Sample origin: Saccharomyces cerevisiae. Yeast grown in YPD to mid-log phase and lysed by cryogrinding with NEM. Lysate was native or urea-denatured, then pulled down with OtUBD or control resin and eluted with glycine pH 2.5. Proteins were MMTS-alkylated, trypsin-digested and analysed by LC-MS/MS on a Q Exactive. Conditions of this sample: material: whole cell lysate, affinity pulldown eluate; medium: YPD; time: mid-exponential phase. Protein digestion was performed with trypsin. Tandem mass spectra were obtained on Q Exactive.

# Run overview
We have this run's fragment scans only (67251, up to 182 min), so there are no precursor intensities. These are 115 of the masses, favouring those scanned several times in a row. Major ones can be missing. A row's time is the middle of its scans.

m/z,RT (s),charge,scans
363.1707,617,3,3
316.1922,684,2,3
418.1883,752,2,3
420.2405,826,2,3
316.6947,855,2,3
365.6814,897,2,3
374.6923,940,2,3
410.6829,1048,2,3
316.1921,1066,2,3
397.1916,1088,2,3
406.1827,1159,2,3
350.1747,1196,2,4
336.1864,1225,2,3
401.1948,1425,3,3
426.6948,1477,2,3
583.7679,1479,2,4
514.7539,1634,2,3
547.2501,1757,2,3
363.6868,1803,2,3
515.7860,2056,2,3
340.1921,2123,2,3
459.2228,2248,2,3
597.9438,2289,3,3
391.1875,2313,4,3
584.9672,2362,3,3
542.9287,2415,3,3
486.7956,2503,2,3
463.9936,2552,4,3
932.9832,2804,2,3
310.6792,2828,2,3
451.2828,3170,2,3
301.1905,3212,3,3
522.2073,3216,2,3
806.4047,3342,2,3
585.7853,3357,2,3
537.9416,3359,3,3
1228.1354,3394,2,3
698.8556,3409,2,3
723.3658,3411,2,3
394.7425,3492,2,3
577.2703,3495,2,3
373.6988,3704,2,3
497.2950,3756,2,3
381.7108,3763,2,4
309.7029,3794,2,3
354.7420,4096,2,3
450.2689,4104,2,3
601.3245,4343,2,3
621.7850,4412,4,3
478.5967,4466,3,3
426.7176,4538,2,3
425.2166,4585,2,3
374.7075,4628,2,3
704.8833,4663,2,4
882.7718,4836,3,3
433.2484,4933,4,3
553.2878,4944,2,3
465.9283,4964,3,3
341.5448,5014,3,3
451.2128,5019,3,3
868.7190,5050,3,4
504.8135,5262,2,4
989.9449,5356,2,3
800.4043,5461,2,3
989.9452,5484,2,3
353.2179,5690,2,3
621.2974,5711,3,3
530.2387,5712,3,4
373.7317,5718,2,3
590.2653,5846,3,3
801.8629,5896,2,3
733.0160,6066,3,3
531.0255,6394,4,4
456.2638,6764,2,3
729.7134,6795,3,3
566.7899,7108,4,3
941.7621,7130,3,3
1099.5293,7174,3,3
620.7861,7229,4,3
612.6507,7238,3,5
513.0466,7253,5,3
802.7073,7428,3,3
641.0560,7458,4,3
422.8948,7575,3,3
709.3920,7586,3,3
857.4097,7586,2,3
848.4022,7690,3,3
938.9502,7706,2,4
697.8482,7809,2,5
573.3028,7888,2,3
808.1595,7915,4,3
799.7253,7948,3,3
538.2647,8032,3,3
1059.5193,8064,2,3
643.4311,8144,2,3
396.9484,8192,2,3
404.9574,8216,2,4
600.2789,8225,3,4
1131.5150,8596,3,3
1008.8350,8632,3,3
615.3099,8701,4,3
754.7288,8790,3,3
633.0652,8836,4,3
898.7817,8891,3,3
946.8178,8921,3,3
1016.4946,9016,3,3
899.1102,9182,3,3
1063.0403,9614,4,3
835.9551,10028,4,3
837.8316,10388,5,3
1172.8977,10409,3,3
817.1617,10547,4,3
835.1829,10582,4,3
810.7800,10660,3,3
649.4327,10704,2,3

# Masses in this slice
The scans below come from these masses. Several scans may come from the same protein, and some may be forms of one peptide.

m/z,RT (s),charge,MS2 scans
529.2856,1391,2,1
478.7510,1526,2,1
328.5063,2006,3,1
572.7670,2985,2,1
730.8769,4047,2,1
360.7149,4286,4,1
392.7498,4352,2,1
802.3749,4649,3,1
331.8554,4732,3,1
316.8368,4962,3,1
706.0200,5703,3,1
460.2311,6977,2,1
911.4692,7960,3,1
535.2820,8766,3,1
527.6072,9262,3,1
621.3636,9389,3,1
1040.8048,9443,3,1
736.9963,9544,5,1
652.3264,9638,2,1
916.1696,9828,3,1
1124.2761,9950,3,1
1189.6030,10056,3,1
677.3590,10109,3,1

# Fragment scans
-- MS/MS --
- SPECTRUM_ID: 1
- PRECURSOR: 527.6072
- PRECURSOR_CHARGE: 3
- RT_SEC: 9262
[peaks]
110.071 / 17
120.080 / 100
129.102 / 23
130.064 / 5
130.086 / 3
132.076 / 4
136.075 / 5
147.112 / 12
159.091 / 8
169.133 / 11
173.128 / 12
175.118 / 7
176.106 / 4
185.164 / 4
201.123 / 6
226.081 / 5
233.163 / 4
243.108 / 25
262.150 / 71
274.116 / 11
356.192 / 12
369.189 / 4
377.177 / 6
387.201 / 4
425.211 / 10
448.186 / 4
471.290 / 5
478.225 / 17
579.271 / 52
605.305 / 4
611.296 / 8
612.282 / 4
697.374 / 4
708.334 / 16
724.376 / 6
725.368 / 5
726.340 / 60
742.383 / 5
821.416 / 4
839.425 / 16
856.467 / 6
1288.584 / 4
Possible sequences:
#1 NQISWLLFTTDSR, confident, 99%
Peaks accounted for: F immonium = 120.080, W immonium = 159.091, int. IS-CO = 173.128, y1 = 175.118, int. IS = 201.123, b2-NH3 = 226.081, b2 = 243.108, y2 = 262.150, int. SW = 274.116, b3 = 356.192, int. ISW-H2O = 369.189, y3 = 377.177, int. ISW = 387.201, b4-H2O = 425.211, y4 = 478.225, y5 = 579.271, b5-H2O = 611.296, y6-H2O = 708.334, b6-H2O = 724.376, y6 = 726.340, b6 = 742.383, y7-H2O = 821.416, y7 = 839.425

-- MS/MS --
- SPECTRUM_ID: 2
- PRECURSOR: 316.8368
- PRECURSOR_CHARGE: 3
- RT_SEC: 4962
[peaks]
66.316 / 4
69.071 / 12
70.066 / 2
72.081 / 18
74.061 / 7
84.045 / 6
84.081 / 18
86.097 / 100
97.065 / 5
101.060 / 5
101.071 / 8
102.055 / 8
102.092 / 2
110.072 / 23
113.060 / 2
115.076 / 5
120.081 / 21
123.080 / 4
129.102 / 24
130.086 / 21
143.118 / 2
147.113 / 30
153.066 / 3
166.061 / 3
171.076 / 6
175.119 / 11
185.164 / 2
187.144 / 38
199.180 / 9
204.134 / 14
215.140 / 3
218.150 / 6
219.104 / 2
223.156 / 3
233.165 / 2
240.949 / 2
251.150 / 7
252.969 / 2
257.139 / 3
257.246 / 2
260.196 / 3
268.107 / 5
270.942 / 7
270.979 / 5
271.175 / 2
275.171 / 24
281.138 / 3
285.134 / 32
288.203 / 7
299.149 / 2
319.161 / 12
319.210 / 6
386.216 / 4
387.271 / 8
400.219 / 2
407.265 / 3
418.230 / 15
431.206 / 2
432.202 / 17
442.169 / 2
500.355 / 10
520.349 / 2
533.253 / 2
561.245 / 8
Possible sequences:
#1 FHFEIGAK, confident, 99%
Peaks accounted for: y1 2+ = 74.061, E-H2O immonium = 84.045, K-NH3 immonium = 84.081, L/I immonium = 86.097, E immonium = 102.055, H immonium = 110.072, F immonium = 120.081, y1-H2O = 129.102, y1-NH3 = 130.086, y1 = 147.113, y2 = 218.150, a2 = 257.139, y3 = 275.171, b2 = 285.134, b3 = 432.202, a4 = 533.253, b4 = 561.245

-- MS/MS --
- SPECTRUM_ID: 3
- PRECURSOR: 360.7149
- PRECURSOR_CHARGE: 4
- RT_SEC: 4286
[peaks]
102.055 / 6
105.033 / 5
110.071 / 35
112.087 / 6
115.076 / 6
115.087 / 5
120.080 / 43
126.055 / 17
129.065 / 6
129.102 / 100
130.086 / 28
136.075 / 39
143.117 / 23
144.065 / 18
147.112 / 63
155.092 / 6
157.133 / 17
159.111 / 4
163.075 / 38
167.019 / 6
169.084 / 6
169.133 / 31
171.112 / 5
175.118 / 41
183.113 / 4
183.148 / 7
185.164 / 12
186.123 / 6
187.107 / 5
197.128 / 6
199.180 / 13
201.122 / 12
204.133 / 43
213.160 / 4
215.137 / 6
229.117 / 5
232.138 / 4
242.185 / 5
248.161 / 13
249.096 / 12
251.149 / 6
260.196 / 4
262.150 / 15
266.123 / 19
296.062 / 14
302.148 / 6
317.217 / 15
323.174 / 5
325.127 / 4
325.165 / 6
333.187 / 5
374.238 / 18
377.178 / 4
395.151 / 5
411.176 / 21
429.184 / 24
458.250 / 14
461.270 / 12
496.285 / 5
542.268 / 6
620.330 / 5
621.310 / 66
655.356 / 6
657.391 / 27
Possible sequences:
#1 HQYILKPVSGLGK, confident, 99%
Peaks accounted for: H immonium = 110.071, y1-H2O = 129.102, y1-NH3 = 130.086, Y immonium = 136.075, y1 = 147.112, y3 2+ = 159.111, y2-H2O = 186.123, y2-NH3 = 187.107, y2 = 204.133, b2-NH3 = 249.096, b2 = 266.123, y3 = 317.217, y4 = 374.238, b3-H2O = 411.176, b3 = 429.184, y5 = 461.270, b4 = 542.268, b5 = 655.356, y7 = 657.391

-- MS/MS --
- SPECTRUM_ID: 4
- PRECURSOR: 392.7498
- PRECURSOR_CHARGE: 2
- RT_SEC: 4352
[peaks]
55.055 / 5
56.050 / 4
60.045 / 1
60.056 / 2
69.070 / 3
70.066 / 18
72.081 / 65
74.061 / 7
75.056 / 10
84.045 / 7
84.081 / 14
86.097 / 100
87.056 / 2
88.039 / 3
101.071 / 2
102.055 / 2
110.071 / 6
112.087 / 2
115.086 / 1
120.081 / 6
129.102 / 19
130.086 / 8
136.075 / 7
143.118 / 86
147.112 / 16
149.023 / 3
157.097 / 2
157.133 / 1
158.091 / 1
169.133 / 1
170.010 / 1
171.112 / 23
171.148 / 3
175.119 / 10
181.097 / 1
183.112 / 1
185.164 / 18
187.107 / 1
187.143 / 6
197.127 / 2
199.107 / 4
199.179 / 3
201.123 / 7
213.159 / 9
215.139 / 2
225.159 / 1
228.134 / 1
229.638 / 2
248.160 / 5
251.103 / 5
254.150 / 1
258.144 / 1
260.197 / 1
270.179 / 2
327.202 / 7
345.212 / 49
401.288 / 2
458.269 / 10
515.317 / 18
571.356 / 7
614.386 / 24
Possible sequences:
#1 GIVGLPTK, confident, 99%
Peaks accounted for: P immonium = 70.066, V immonium = 72.081, T immonium = 74.061, K-NH3 immonium = 84.081, L/I immonium = 86.097, y1-H2O = 129.102, y1-NH3 = 130.086, a2 = 143.118, y1 = 147.112, int. VG = 157.097, b2 = 171.112, int. PT-H2O = 181.097, int. IV-CO = 185.164, int. PT = 199.107, int. IV = 213.159, y2 = 248.160, b3 = 270.179, b4 = 327.202, y3 = 345.212, y5 = 515.317, y6 = 614.386

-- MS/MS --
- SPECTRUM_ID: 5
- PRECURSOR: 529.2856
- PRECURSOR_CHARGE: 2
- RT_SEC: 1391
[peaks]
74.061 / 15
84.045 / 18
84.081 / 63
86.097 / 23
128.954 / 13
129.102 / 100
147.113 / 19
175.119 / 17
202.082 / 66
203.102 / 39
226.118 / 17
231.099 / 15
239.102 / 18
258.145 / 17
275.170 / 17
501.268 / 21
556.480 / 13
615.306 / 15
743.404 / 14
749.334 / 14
Possible sequences:
#1 SNIKNPEQK, confident, 99%
Peaks accounted for: E-H2O immonium = 84.045, K-NH3 immonium = 84.081, L/I immonium = 86.097, y1-H2O = 129.102, y1 = 147.113, b2 = 202.082, y2-NH3 = 258.145, y2 = 275.170, y4 = 501.268, y5 = 615.306, y6 = 743.404

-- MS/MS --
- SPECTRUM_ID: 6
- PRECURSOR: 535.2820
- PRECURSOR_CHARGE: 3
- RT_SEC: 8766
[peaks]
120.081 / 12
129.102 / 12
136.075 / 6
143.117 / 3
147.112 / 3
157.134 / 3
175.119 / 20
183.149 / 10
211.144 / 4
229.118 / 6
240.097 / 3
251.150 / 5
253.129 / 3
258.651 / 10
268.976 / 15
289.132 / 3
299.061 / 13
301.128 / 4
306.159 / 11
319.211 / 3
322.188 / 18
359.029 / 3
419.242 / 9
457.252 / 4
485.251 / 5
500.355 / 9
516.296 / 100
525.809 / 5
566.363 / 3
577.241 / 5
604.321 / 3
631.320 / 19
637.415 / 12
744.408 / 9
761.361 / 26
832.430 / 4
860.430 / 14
Possible sequences:
#1 ALHYFEVLDPIMR, confident, 99%
Peaks accounted for: F immonium = 120.081, Y immonium = 136.075, a2 = 157.134, y1 = 175.119, int. PI-CO = 183.149, int. PI = 211.144, int. EV = 229.118, int. LH = 251.150, y4 2+ = 258.651, y2-NH3 = 289.132, int. HY = 301.128, y2 = 306.159, b3 = 322.188, y3 = 419.242, b4 = 485.251, y4 = 516.296, int. HYFE = 577.241, y5 = 631.320, y6 = 744.408, b6 = 761.361, a7 = 832.430, b7 = 860.430

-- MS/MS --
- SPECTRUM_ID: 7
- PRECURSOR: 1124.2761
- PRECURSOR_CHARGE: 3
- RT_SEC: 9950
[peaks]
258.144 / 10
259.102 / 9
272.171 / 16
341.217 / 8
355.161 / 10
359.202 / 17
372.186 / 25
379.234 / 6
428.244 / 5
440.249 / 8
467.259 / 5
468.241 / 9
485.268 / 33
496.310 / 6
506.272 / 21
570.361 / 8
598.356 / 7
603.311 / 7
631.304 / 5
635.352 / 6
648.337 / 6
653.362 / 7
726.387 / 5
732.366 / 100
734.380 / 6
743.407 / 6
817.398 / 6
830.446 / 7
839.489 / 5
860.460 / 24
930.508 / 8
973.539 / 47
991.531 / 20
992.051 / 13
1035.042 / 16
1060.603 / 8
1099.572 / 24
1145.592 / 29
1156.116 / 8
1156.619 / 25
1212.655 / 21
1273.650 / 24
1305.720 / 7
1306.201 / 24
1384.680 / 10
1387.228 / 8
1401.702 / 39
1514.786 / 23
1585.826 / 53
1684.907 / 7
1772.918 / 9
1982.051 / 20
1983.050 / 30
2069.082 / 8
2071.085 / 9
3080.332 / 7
Possible sequences:
#1 LINSGLYSVLLESPLSVAIQQGDIKPEFSPR, confident, 99%
Peaks accounted for: int. SGL = 258.144, int. NSG = 259.102, y2 = 272.171, b3 = 341.217, y3 = 359.202, int. INSG = 372.186, b4 = 428.244, b5-H2O = 467.259, b5-NH3 = 468.241, b5 = 485.268, y4 = 506.272, a6 = 570.361, b6 = 598.356, y6 = 732.366, b7-H2O = 743.407, b8-H2O = 830.446, y7 = 860.460, y8 = 973.539, y18 2+ = 991.531, y19 2+ = 1035.042, b10 = 1060.603, y20 2+ = 1099.572, y10 = 1145.592, y21 2+ = 1156.116, y22 2+ = 1212.655, y11 = 1273.650, y24 2+ = 1305.720, y12-NH3 = 1384.680, y25 2+ = 1387.228, y12 = 1401.702, y13 = 1514.786, y14 = 1585.826, y15 = 1684.907, y18 = 1982.051, y18 isotope = 1983.050, y19 = 2069.082

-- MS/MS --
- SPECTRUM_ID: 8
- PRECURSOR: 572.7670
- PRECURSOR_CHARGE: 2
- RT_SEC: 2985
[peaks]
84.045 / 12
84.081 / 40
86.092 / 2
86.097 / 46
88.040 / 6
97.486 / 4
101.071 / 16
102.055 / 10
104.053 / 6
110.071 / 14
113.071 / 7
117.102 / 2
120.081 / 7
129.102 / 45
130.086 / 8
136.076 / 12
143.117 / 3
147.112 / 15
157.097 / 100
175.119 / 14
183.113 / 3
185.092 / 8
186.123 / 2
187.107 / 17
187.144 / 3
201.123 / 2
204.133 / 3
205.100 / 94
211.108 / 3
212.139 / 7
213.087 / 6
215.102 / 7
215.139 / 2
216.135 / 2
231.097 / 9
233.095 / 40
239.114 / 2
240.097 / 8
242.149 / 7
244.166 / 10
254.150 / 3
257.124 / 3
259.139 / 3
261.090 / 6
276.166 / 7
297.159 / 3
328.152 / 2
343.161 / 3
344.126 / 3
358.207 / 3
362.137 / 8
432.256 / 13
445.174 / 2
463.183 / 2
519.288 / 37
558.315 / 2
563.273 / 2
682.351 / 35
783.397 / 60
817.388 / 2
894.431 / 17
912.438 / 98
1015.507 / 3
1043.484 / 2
Possible sequences:
#1 TMETYSGVTR, confident, 99%
Peaks accounted for: E-H2O immonium = 84.045, E immonium = 102.055, M immonium = 104.053, int. GV-CO = 129.102, Y immonium = 136.076, int. GV = 157.097, y1 = 175.119, int. VT-H2O = 183.113, int. VT = 201.123, a2 = 205.100, int. ET-H2O = 213.087, int. ET = 231.097, b2 = 233.095, y2-NH3 = 259.139, int. ME = 261.090, y2 = 276.166, b3-H2O = 344.126, y3-NH3 = 358.207, b3 = 362.137, y4 = 432.256, b4-H2O = 445.174, b4 = 463.183, y5 = 519.288, y6 = 682.351, y7 = 783.397, y8-H2O = 894.431, y8 = 912.438, y9 = 1043.484

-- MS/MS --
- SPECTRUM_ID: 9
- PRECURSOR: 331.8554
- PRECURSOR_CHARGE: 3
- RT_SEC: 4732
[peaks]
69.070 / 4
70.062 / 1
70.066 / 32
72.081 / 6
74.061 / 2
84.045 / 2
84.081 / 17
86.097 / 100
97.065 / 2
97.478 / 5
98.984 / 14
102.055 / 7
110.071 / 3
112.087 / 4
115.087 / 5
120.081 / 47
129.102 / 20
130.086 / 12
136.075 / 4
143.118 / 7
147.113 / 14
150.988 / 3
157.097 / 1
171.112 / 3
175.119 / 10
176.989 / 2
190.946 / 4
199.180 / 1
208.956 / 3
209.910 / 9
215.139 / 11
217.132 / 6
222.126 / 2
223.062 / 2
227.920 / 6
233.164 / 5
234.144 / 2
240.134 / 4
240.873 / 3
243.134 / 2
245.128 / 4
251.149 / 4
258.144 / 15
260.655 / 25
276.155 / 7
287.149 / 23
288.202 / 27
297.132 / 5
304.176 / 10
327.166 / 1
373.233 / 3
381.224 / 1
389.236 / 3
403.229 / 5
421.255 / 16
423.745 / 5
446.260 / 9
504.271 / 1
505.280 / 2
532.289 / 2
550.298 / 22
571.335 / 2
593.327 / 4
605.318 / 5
Possible sequences:
#1 FRPFGLEK, confident, 99%
Peaks accounted for: P immonium = 70.066, y1 2+ = 74.061, E-H2O immonium = 84.045, K-NH3 immonium = 84.081, L/I immonium = 86.097, E immonium = 102.055, R-NH3 immonium = 112.087, F immonium = 120.081, y1-H2O = 129.102, y1-NH3 = 130.086, int. GL-CO = 143.118, y1 = 147.113, int. GL = 171.112, int. LE-CO = 215.139, int. PF-CO = 217.132, int. LE = 243.134, int. PF = 245.128, y2-H2O = 258.144, y2 = 276.155, b2-NH3 = 287.149, b2 = 304.176, a3 = 373.233, y3 = 389.236, y7 2+ = 423.745, y4 = 446.260, y5 = 593.327, b5 = 605.318

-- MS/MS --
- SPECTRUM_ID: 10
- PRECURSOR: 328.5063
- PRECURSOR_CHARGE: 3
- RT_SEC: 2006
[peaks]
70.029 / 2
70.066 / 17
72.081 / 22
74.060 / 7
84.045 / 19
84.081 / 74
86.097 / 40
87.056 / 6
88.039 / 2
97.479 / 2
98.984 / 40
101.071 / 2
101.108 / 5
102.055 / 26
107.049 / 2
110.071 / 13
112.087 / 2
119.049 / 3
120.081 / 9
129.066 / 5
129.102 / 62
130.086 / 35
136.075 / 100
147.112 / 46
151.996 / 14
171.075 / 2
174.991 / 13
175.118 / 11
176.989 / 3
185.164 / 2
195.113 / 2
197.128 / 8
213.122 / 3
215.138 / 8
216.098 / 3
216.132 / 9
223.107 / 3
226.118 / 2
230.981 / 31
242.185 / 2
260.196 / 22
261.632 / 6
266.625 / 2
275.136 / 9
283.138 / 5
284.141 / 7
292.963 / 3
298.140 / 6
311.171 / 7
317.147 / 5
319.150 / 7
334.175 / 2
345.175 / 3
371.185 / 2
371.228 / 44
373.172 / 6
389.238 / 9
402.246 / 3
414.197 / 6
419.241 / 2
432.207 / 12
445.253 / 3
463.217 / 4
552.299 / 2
Possible sequences:
#1 SKESYELK, confident, 99%
Peaks accounted for: y1 2+ = 74.060, E-H2O immonium = 84.045, K-NH3 immonium = 84.081, L/I immonium = 86.097, K immonium = 101.108, E immonium = 102.055, y1-H2O = 129.102, y1-NH3 = 130.086, Y immonium = 136.075, y1 = 147.112, b2 = 216.132, y2-H2O = 242.185, y2 = 260.196, b5 2+ = 298.140, b3 = 345.175, y3-H2O = 371.228, y3 = 389.238, b4-H2O = 414.197, b4 = 432.207, y4 = 552.299

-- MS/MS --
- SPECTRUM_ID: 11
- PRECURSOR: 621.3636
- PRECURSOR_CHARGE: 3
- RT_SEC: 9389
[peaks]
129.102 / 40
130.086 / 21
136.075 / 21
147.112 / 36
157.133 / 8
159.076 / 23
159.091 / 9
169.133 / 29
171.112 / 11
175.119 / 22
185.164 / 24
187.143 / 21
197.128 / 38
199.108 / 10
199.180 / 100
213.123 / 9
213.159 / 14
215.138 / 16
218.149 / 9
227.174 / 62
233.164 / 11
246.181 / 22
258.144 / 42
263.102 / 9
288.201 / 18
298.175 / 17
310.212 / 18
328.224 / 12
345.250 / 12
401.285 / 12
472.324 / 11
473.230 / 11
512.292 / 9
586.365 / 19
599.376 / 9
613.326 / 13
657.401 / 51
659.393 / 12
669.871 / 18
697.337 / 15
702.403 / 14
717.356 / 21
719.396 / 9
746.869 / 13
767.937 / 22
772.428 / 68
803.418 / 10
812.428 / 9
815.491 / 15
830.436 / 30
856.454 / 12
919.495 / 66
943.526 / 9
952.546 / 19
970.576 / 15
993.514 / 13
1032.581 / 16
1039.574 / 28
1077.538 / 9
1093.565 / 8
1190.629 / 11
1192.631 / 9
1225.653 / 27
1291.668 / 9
Possible sequences:
#1 LLTPVIWSHIDEIVVK, confident, 99%
Peaks accounted for: y1-H2O = 129.102, y1-NH3 = 130.086, y1 = 147.112, W immonium = 159.091, a2 = 199.180, b2 = 227.174, y2 = 246.181, int. TPV = 298.175, b3-H2O = 310.212, b3 = 328.224, y3 = 345.250, y13 3+ = 512.292, y10 2+ = 613.326, y11 2+ = 669.871, y6 = 702.403, y12 2+ = 719.396, y13 2+ = 767.937, y7 = 815.491, y8 = 952.546, y9 = 1039.574, y10 = 1225.653

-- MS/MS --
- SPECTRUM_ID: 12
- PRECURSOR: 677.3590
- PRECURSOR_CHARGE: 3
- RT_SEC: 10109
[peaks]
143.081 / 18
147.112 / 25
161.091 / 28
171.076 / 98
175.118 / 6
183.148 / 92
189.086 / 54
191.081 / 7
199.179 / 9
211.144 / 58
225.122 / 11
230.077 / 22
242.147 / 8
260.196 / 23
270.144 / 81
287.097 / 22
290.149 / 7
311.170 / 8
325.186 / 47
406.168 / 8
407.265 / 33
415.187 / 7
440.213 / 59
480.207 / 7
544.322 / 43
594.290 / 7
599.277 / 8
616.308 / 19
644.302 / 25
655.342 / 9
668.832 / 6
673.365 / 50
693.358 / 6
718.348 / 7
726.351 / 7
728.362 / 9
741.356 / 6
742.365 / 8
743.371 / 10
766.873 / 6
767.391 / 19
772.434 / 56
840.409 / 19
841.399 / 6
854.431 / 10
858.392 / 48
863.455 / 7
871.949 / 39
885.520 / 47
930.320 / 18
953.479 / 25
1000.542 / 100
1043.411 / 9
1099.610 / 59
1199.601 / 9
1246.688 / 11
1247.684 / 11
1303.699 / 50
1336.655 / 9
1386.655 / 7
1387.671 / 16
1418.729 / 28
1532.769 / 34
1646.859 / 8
Possible sequences:
#1 STVPLNDGFVDLVEHFLK, confident, 99%
Peaks accounted for: y1 = 147.112, a2 = 161.091, b2-H2O = 171.076, int. PL-CO = 183.148, b2 = 189.086, int. PL = 211.144, int. ND = 230.077, y2 = 260.196, b3-H2O = 270.144, int. NDG = 287.097, int. PLN = 325.186, y3 = 407.265, int. PLND = 440.213, y4 = 544.322, int. PLNDGF = 644.302, y5 = 673.365, y6 = 772.434, y15 2+ = 871.949, y7 = 885.520, y8 = 1000.542, y9 = 1099.610, y10 = 1246.688, y10 isotope = 1247.684, y11 = 1303.699, y12 = 1418.729, y13 = 1532.769

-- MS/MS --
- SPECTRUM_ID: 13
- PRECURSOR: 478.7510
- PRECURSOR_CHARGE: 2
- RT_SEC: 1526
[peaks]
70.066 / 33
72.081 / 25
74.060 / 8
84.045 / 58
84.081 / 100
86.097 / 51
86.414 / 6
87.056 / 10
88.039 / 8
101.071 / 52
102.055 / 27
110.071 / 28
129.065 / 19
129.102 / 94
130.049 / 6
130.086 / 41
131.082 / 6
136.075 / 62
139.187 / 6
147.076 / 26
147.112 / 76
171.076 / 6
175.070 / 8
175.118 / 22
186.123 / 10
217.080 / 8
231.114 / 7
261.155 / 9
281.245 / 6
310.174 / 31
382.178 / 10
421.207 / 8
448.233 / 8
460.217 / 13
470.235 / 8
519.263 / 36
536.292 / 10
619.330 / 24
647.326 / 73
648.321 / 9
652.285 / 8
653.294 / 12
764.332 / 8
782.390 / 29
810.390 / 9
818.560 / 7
Possible sequences:
#1 RQYAQYK, tentative, 50%
Peaks accounted for: Q-NH3 immonium = 84.045, K-NH3 immonium = 84.081, Q immonium = 101.071, y1-H2O = 129.102, y1-NH3 = 130.086, Y immonium = 136.075, y1 = 147.112, y2 = 310.174, y3-NH3 = 421.207, b3 = 448.233, prec-NH3 2+ = 470.235, b4 = 519.263, a5 = 619.330, b5 = 647.326, a6 = 782.390, b6 = 810.390

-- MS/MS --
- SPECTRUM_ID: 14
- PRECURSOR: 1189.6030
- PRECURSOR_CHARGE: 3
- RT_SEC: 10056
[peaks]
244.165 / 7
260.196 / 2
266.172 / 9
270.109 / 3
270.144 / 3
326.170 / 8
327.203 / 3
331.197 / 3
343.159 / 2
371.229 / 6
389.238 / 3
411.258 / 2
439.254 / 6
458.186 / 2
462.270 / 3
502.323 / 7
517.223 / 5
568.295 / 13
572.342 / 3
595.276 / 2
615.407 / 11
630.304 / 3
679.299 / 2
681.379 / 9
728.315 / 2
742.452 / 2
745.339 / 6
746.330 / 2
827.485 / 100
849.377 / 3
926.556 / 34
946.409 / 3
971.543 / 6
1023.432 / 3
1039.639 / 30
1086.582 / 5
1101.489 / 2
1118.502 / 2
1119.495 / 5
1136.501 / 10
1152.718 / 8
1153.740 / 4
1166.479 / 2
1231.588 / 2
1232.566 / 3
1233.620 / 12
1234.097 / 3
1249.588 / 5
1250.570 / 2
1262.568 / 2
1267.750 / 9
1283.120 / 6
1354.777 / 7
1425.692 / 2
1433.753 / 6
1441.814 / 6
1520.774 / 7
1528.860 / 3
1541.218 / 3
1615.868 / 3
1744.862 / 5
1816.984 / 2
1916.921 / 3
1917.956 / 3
Possible sequences:
#1 SSLNDLDYDLIADTITNSSSSSDIIVPDLIELK, confident, 99%
Peaks accounted for: y2 = 260.196, b3-H2O = 270.144, int. PDL = 326.170, int. LND = 343.159, y3-H2O = 371.229, y3 = 389.238, int. PDLI = 439.254, int. NDLD = 458.186, y4 = 502.323, b5 = 517.223, int. PDLIE = 568.295, y5 = 615.407, b6 = 630.304, int. PDLIEL = 681.379, b7-NH3 = 728.315, b7 = 745.339, y7 = 827.485, y8 = 926.556, b9 = 1023.432, y9 = 1039.639, b10-H2O = 1118.502, b10-NH3 = 1119.495, b10 = 1136.501, y10 = 1152.718, b11-H2O = 1231.588, b11-NH3 = 1232.566, b11 = 1249.588, y11 = 1267.750, y12 = 1354.777, y13 = 1441.814, y14 = 1528.860, y15 = 1615.868

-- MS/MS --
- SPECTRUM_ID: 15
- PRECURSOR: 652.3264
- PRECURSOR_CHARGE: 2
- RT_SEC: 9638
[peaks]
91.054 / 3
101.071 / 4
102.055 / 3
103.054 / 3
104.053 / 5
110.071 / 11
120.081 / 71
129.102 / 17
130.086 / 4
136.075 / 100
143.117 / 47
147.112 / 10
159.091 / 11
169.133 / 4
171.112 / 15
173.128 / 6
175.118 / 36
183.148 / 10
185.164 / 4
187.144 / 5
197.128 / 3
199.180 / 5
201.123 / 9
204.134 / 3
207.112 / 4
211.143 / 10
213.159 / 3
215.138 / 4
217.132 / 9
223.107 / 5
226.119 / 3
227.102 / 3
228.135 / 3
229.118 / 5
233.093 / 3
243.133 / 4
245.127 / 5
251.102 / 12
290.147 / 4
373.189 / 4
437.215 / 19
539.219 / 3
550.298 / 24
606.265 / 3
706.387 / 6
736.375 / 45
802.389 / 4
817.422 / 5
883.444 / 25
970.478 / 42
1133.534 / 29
Possible sequences:
#1 GIYSFWIFDR, confident, 99%
Peaks accounted for: F immonium = 120.081, Y immonium = 136.075, a2 = 143.117, W immonium = 159.091, b2 = 171.112, y1 = 175.118, int. YS-CO = 223.107, int. YS-H2O = 233.093, int. YS = 251.102, y2 = 290.147, y3 = 437.215, y4 = 550.298, y5 = 736.375, y6 = 883.444, y7 = 970.478, y8 = 1133.534

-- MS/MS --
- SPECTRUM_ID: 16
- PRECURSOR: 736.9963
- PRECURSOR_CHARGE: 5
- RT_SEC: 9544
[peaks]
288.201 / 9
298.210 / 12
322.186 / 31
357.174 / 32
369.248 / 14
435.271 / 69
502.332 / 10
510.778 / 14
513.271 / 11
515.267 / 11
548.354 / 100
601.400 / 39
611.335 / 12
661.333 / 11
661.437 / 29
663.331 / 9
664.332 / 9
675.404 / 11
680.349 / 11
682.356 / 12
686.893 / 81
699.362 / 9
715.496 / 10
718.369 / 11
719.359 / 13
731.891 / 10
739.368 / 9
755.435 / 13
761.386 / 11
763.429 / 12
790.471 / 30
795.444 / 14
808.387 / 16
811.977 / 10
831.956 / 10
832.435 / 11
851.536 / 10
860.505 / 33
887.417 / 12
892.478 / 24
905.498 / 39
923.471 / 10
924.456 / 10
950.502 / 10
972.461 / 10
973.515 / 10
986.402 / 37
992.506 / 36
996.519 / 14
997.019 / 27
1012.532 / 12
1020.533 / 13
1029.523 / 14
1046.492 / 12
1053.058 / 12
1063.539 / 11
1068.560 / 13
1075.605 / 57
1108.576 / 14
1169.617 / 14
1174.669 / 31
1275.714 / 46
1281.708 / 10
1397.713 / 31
Possible sequences:
#1 NLEAPLRDPIQEAQLSELHKDLTYDEIILFR as its M+1 isotope, fairly confident, 85%
Peaks accounted for: y2 = 322.186, b3 = 357.174, y3 = 435.271, y4 = 548.354, y5 = 661.437, b12-NH3 2+ = 680.349, y11 2+ = 699.362, y12 2+ = 763.429, y6 = 790.471, y13 2+ = 831.956, y7 = 905.498, y16 2+ = 996.519, y16 2+ isotope = 997.019, y17 2+ = 1053.058, y8 = 1068.560, y28 3+ = 1108.576, y9 = 1169.617, y11 = 1397.713

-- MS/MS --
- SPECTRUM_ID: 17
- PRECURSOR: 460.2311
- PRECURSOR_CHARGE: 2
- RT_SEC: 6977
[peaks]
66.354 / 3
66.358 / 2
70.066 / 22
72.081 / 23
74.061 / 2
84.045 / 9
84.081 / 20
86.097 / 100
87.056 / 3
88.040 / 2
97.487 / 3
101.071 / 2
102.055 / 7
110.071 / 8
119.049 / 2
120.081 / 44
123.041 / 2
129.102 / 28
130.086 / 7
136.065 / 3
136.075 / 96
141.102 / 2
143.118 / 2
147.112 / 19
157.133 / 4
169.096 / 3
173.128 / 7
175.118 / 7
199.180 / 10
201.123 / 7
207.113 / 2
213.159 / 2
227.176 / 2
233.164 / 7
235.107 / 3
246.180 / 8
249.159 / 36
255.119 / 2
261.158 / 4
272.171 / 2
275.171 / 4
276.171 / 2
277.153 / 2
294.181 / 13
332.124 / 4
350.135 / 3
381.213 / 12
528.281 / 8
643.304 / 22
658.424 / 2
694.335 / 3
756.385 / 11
Possible sequences:
#1 YLDFSFK, confident, 99%
Peaks accounted for: K-NH3 immonium = 84.081, L/I immonium = 86.097, D immonium = 88.040, F immonium = 120.081, y1-H2O = 129.102, y1-NH3 = 130.086, Y immonium = 136.075, y1 = 147.112, int. FS-CO = 207.113, int. FS = 235.107, a2 = 249.159, y2-H2O = 276.171, b2 = 277.153, y2 = 294.181, int. DFS-H2O = 332.124, int. DFS = 350.135, y3 = 381.213, y4 = 528.281, y5 = 643.304, y6 = 756.385

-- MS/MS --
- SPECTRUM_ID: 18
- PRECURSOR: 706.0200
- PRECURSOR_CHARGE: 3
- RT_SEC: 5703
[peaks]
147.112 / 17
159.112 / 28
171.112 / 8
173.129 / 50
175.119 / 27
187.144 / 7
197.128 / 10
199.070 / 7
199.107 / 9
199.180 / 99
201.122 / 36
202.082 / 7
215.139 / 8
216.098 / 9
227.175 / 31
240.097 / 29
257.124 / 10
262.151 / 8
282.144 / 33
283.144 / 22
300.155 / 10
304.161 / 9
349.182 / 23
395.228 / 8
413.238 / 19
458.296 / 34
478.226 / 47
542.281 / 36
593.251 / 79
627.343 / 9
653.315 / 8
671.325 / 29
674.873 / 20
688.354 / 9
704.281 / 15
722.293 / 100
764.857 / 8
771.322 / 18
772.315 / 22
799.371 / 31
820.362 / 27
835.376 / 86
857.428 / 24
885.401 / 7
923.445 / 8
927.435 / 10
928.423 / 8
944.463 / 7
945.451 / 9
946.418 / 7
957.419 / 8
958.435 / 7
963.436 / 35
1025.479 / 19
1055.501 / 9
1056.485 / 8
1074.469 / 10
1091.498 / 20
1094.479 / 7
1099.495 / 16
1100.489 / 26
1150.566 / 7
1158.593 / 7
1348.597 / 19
Possible sequences:
#1 IIPTTLEEQQQLEDESSR, confident, 99%
Peaks accounted for: int. PT-CO = 171.112, y1 = 175.119, int. TL-CO = 187.144, int. TL-H2O = 197.128, int. PT = 199.107, a2 = 199.180, int. TL = 215.139, b2 = 227.175, int. QQ = 257.124, y2 = 262.151, int. PTT-H2O = 282.144, int. PTT = 300.155, y3 = 349.182, int. IPTT = 413.238, y4 = 478.226, int. PTTLE = 542.281, y5 = 593.251, int. PTTLEE = 671.325, y6-H2O = 704.281, y6 = 722.293, y7 = 835.376, y8-NH3 = 946.418, y8 = 963.436, y9-NH3 = 1074.469, y9 = 1091.498, y11 = 1348.597

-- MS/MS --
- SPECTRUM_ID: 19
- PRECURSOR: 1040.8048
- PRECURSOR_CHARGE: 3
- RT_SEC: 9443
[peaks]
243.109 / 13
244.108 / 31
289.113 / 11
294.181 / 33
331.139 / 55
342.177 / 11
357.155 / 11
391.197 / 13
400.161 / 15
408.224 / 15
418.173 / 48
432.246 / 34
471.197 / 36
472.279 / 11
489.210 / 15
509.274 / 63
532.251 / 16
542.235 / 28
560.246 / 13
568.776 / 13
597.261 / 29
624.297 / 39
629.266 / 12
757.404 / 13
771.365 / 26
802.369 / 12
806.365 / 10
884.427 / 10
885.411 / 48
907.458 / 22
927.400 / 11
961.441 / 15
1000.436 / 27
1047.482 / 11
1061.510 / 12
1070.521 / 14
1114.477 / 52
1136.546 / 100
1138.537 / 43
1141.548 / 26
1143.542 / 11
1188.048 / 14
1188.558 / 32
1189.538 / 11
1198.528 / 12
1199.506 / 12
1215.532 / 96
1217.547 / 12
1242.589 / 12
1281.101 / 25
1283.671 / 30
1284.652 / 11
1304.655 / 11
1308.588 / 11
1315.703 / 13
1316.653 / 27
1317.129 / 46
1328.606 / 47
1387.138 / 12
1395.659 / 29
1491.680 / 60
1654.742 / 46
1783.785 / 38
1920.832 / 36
Possible sequences:
#1 SGWSAASVVNQLHEYYITNDNFDTNFK, fairly confident, 90%
Peaks accounted for: int. NQ = 243.109, int. GW = 244.108, y2 = 294.181, b3 = 331.139, int. VNQ = 342.177, y3-NH3 = 391.197, b4-H2O = 400.161, y3 = 408.224, b4 = 418.173, b5-H2O = 471.197, b5 = 489.210, y4 = 509.274, a6 = 532.251, b6-H2O = 542.235, b6 = 560.246, y5 = 624.297, b7-H2O = 629.266, y6 = 771.365, y7 = 885.411, y8 = 1000.436, y9 = 1114.477, y18 2+ = 1138.537, y19 2+ = 1188.048, y19 2+ isotope = 1188.558, y10 = 1215.532, y21 2+ = 1281.101, y11 = 1328.606, y24-NH3 2+ = 1387.138, y24 2+ = 1395.659, y12 = 1491.680, y13 = 1654.742, y14 = 1783.785, y15 = 1920.832

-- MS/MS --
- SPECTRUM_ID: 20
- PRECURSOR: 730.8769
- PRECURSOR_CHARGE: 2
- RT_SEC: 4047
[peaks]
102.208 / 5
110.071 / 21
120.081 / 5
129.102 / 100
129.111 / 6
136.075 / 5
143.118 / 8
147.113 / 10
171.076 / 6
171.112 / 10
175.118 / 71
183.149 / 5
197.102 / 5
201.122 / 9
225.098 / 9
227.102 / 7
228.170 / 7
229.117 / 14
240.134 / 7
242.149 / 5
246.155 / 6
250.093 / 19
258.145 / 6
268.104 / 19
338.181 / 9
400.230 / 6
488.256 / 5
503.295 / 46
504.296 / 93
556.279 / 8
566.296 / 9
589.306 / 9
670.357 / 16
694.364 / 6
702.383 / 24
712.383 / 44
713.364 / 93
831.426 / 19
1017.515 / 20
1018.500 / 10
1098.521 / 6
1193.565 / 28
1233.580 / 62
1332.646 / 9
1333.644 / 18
Possible sequences:
#1 KVSEWELTNQAR, confident, 99%
Peaks accounted for: y1 = 175.118, b2 = 228.170, y2 = 246.155, y4 = 488.256, y5 = 589.306, y6 = 702.383, y7 = 831.426, y8 = 1017.515, y10 = 1233.580, y11 = 1332.646

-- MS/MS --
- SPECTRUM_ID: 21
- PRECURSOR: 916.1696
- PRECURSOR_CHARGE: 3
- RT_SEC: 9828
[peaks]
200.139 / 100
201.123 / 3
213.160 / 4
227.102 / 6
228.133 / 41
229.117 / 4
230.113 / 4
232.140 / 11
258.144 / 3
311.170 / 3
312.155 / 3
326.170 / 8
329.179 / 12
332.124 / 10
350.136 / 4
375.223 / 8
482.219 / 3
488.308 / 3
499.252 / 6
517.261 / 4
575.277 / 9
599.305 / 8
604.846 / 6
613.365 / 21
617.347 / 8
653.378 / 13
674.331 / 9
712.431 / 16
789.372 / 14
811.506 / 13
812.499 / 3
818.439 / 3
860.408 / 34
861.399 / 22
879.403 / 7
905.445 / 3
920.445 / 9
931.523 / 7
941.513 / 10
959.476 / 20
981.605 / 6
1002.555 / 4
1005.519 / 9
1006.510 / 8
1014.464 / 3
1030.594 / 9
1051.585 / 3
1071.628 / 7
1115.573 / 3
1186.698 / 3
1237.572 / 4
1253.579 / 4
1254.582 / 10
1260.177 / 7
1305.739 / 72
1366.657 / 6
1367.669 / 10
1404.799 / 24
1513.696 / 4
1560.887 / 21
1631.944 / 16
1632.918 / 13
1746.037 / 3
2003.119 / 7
Possible sequences:
#1 NITSTQVEELAGVVPHDILIEIVEK, confident, 99%
Peaks accounted for: a2 = 200.139, int. VE-CO = 201.123, int. IV = 213.160, b2 = 228.133, int. VE = 229.117, int. TQ = 230.113, y2-H2O = 258.144, b3-H2O = 311.170, b3-NH3 = 312.155, b3 = 329.179, y3 = 375.223, y4 = 488.308, b5-H2O = 499.252, b5 = 517.261, y10 2+ = 604.846, y5 = 617.347, y11 2+ = 653.378, y6-H2O = 712.431, y19 2+ = 1051.585, y9 = 1071.628, b10 = 1115.573, y23 2+ = 1260.177, y11 = 1305.739, y12 = 1404.799, y14 = 1560.887, y15 = 1631.944, y18 = 2003.119

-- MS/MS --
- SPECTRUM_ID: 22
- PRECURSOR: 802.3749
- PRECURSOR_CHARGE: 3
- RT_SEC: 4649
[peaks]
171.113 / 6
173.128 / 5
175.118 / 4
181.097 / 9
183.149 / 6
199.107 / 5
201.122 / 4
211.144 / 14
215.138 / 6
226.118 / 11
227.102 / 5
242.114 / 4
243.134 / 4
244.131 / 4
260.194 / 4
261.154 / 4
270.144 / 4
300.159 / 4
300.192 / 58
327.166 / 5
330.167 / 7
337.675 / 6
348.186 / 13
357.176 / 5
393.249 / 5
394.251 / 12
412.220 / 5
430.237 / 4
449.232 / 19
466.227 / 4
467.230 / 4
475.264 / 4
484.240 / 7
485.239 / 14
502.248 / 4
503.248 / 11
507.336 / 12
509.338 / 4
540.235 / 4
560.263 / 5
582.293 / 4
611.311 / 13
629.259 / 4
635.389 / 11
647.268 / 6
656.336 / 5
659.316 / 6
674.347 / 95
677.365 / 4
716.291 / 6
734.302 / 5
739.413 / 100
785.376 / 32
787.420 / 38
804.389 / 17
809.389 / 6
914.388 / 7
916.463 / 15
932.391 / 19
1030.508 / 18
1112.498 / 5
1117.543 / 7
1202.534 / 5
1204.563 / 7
Possible sequences:
#1 LGMTEDSPTPTASSNIEPQTSNK, confident, 99%
Peaks accounted for: b2 = 171.113, y2-NH3 = 244.131, y2 = 261.154, int. PTA = 270.144, int. PQT = 327.166, y6 2+ = 337.675, y3 = 348.186, int. NIE = 357.176, y4 = 449.232, y5-NH3 = 560.263, b6-H2O = 629.259, b6 = 647.268, y6-H2O = 656.336, y6 = 674.347, b7-H2O = 716.291, b7 = 734.302, y7-H2O = 785.376, b9-H2O = 914.388, y8 = 916.463, b9 = 932.391, y9 = 1030.508, b11-H2O = 1112.498, y10 = 1117.543, y11 = 1204.563

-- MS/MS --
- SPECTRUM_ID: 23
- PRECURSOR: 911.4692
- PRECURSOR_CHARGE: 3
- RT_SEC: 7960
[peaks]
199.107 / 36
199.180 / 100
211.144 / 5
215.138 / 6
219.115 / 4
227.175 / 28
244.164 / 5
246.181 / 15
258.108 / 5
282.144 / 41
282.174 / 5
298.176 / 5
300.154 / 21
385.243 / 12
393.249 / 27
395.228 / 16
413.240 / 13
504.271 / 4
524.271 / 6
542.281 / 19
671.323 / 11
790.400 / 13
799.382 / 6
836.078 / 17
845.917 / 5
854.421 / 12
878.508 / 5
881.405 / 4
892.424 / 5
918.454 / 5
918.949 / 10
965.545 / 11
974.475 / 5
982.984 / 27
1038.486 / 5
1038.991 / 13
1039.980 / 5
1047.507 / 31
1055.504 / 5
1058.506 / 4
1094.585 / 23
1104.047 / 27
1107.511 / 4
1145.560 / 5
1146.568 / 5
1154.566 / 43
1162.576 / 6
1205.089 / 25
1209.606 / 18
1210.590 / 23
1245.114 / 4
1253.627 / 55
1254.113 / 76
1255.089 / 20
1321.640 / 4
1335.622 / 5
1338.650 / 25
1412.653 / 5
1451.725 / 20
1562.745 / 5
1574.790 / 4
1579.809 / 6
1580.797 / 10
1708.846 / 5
Compared with scan 18, this peptide measures about 616.35 Da heavier. Recurring here: that scan's b2. Moved by the same mass: that scan's y2 to 878.508 (y7 here), y3 to 965.545 (y8 here), y4 to 1094.585 (y9 here), y5 to 1209.606 (y10 here), y6 to 1338.650 (y11 here).
Possible sequences:
#1 IIPTTLEEQQQLEDESSRLEFVK, confident, 99%
Peaks accounted for: int. PT = 199.107, a2 = 199.180, int. IP = 211.144, int. TL = 215.138, b2 = 227.175, y2 = 246.181, int. EQ = 258.108, int. PTT-H2O = 282.144, int. PTT = 300.154, y3 = 393.249, int. IPTT = 413.240, int. PTTLE = 542.281, int. PTTLEE = 671.323, y13 2+ = 790.400, y21 3+ = 836.078, y14-NH3 2+ = 845.917, y14 2+ = 854.421, y7 = 878.508, y15 2+ = 918.454, y15 2+ isotope = 918.949, y8 = 965.545, y16-NH3 2+ = 974.475, y16 2+ = 982.984, y17-H2O 2+ = 1038.486, y17-NH3 2+ = 1038.991, y17 2+ = 1047.507, y9 = 1094.585, y18 2+ = 1104.047, y19-H2O 2+ = 1145.560, y19 2+ = 1154.566, y20 2+ = 1205.089, y10 = 1209.606, y21-NH3 2+ = 1245.114, y21 2+ = 1253.627, y11-NH3 = 1321.640, y11 = 1338.650, y12 = 1451.725, y13-NH3 = 1562.745, y13 = 1579.809

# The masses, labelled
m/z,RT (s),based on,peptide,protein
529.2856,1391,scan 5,SNIKNPEQK,VPS13
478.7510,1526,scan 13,RQYAQYK (uncertain),"VPS13, if the peptide is right"
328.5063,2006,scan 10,SKESYELK,CKB1
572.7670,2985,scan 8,TMETYSGVTR,RFC2
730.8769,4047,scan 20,KVSEWELTNQAR,VPS13
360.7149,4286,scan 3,HQYILKPVSGLGK,VPS13
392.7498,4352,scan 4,GIVGLPTK,VPS13
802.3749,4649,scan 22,LGMTEDSPTPTASSNIEPQTSNK,VPS13
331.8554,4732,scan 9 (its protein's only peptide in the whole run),FRPFGLEK,HSU1 (rests on one peptide)
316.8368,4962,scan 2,FHFEIGAK,VPS13
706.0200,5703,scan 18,IIPTTLEEQQQLEDESSR,NUP188
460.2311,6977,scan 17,YLDFSFK,VPS13
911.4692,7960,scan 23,IIPTTLEEQQQLEDESSRLEFVK,NUP188
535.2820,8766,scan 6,ALHYFEVLDPIMR,COG3
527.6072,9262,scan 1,NQISWLLFTTDSR,RFC2
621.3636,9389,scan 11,LLTPVIWSHIDEIVVK,COG3
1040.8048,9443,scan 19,SGWSAASVVNQLHEYYITNDNFDTNFK,RFC2
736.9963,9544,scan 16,NLEAPLRDPIQEAQLSELHKDLTYDEIILFR as its M+1 isotope,VPS13
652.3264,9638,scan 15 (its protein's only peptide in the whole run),GIYSFWIFDR,BET5 (rests on one peptide)
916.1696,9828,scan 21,NITSTQVEELAGVVPHDILIEIVEK,RFC2
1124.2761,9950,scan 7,LINSGLYSVLLESPLSVAIQQGDIKPEFSPR,NUP188
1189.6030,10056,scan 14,SSLNDLDYDLIADTITNSSSSSDIIVPDLIELK,NUP188
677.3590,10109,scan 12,STVPLNDGFVDLVEHFLK,NUP188

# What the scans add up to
- Scans 1, 8, 19 and 21: 4 peptides of Replication factor C subunit 2 (RFC2, P40348). These scans cover residues 156-165, 250-274 and 293-332 of its 353 residues.
- Scans 2, 3, 4, 5, 16, 17, 20 and 22: 8 peptides of Intermembrane lipid transfer protein VPS13 (VPS13, Q07878). These scans cover residues 113-124, 262-274, 388-418, 430-452, 1389-1404, 2074-2081 and 2976-2983 of its 3144 residues. Scan 13 may belong here too.
- Scans 6 and 11: 2 peptides of Conserved oligomeric Golgi complex subunit 3 (COG3, P40094). These scans cover residues 152-164 and 310-325 of its 801 residues.
- Scans 7, 12, 14, 18 and 23: 5 peptides of Nucleoporin NUP188 (NUP188, P52593). These scans cover residues 468-500, 1218-1235, 1460-1490 and 1616-1638 of its 1655 residues.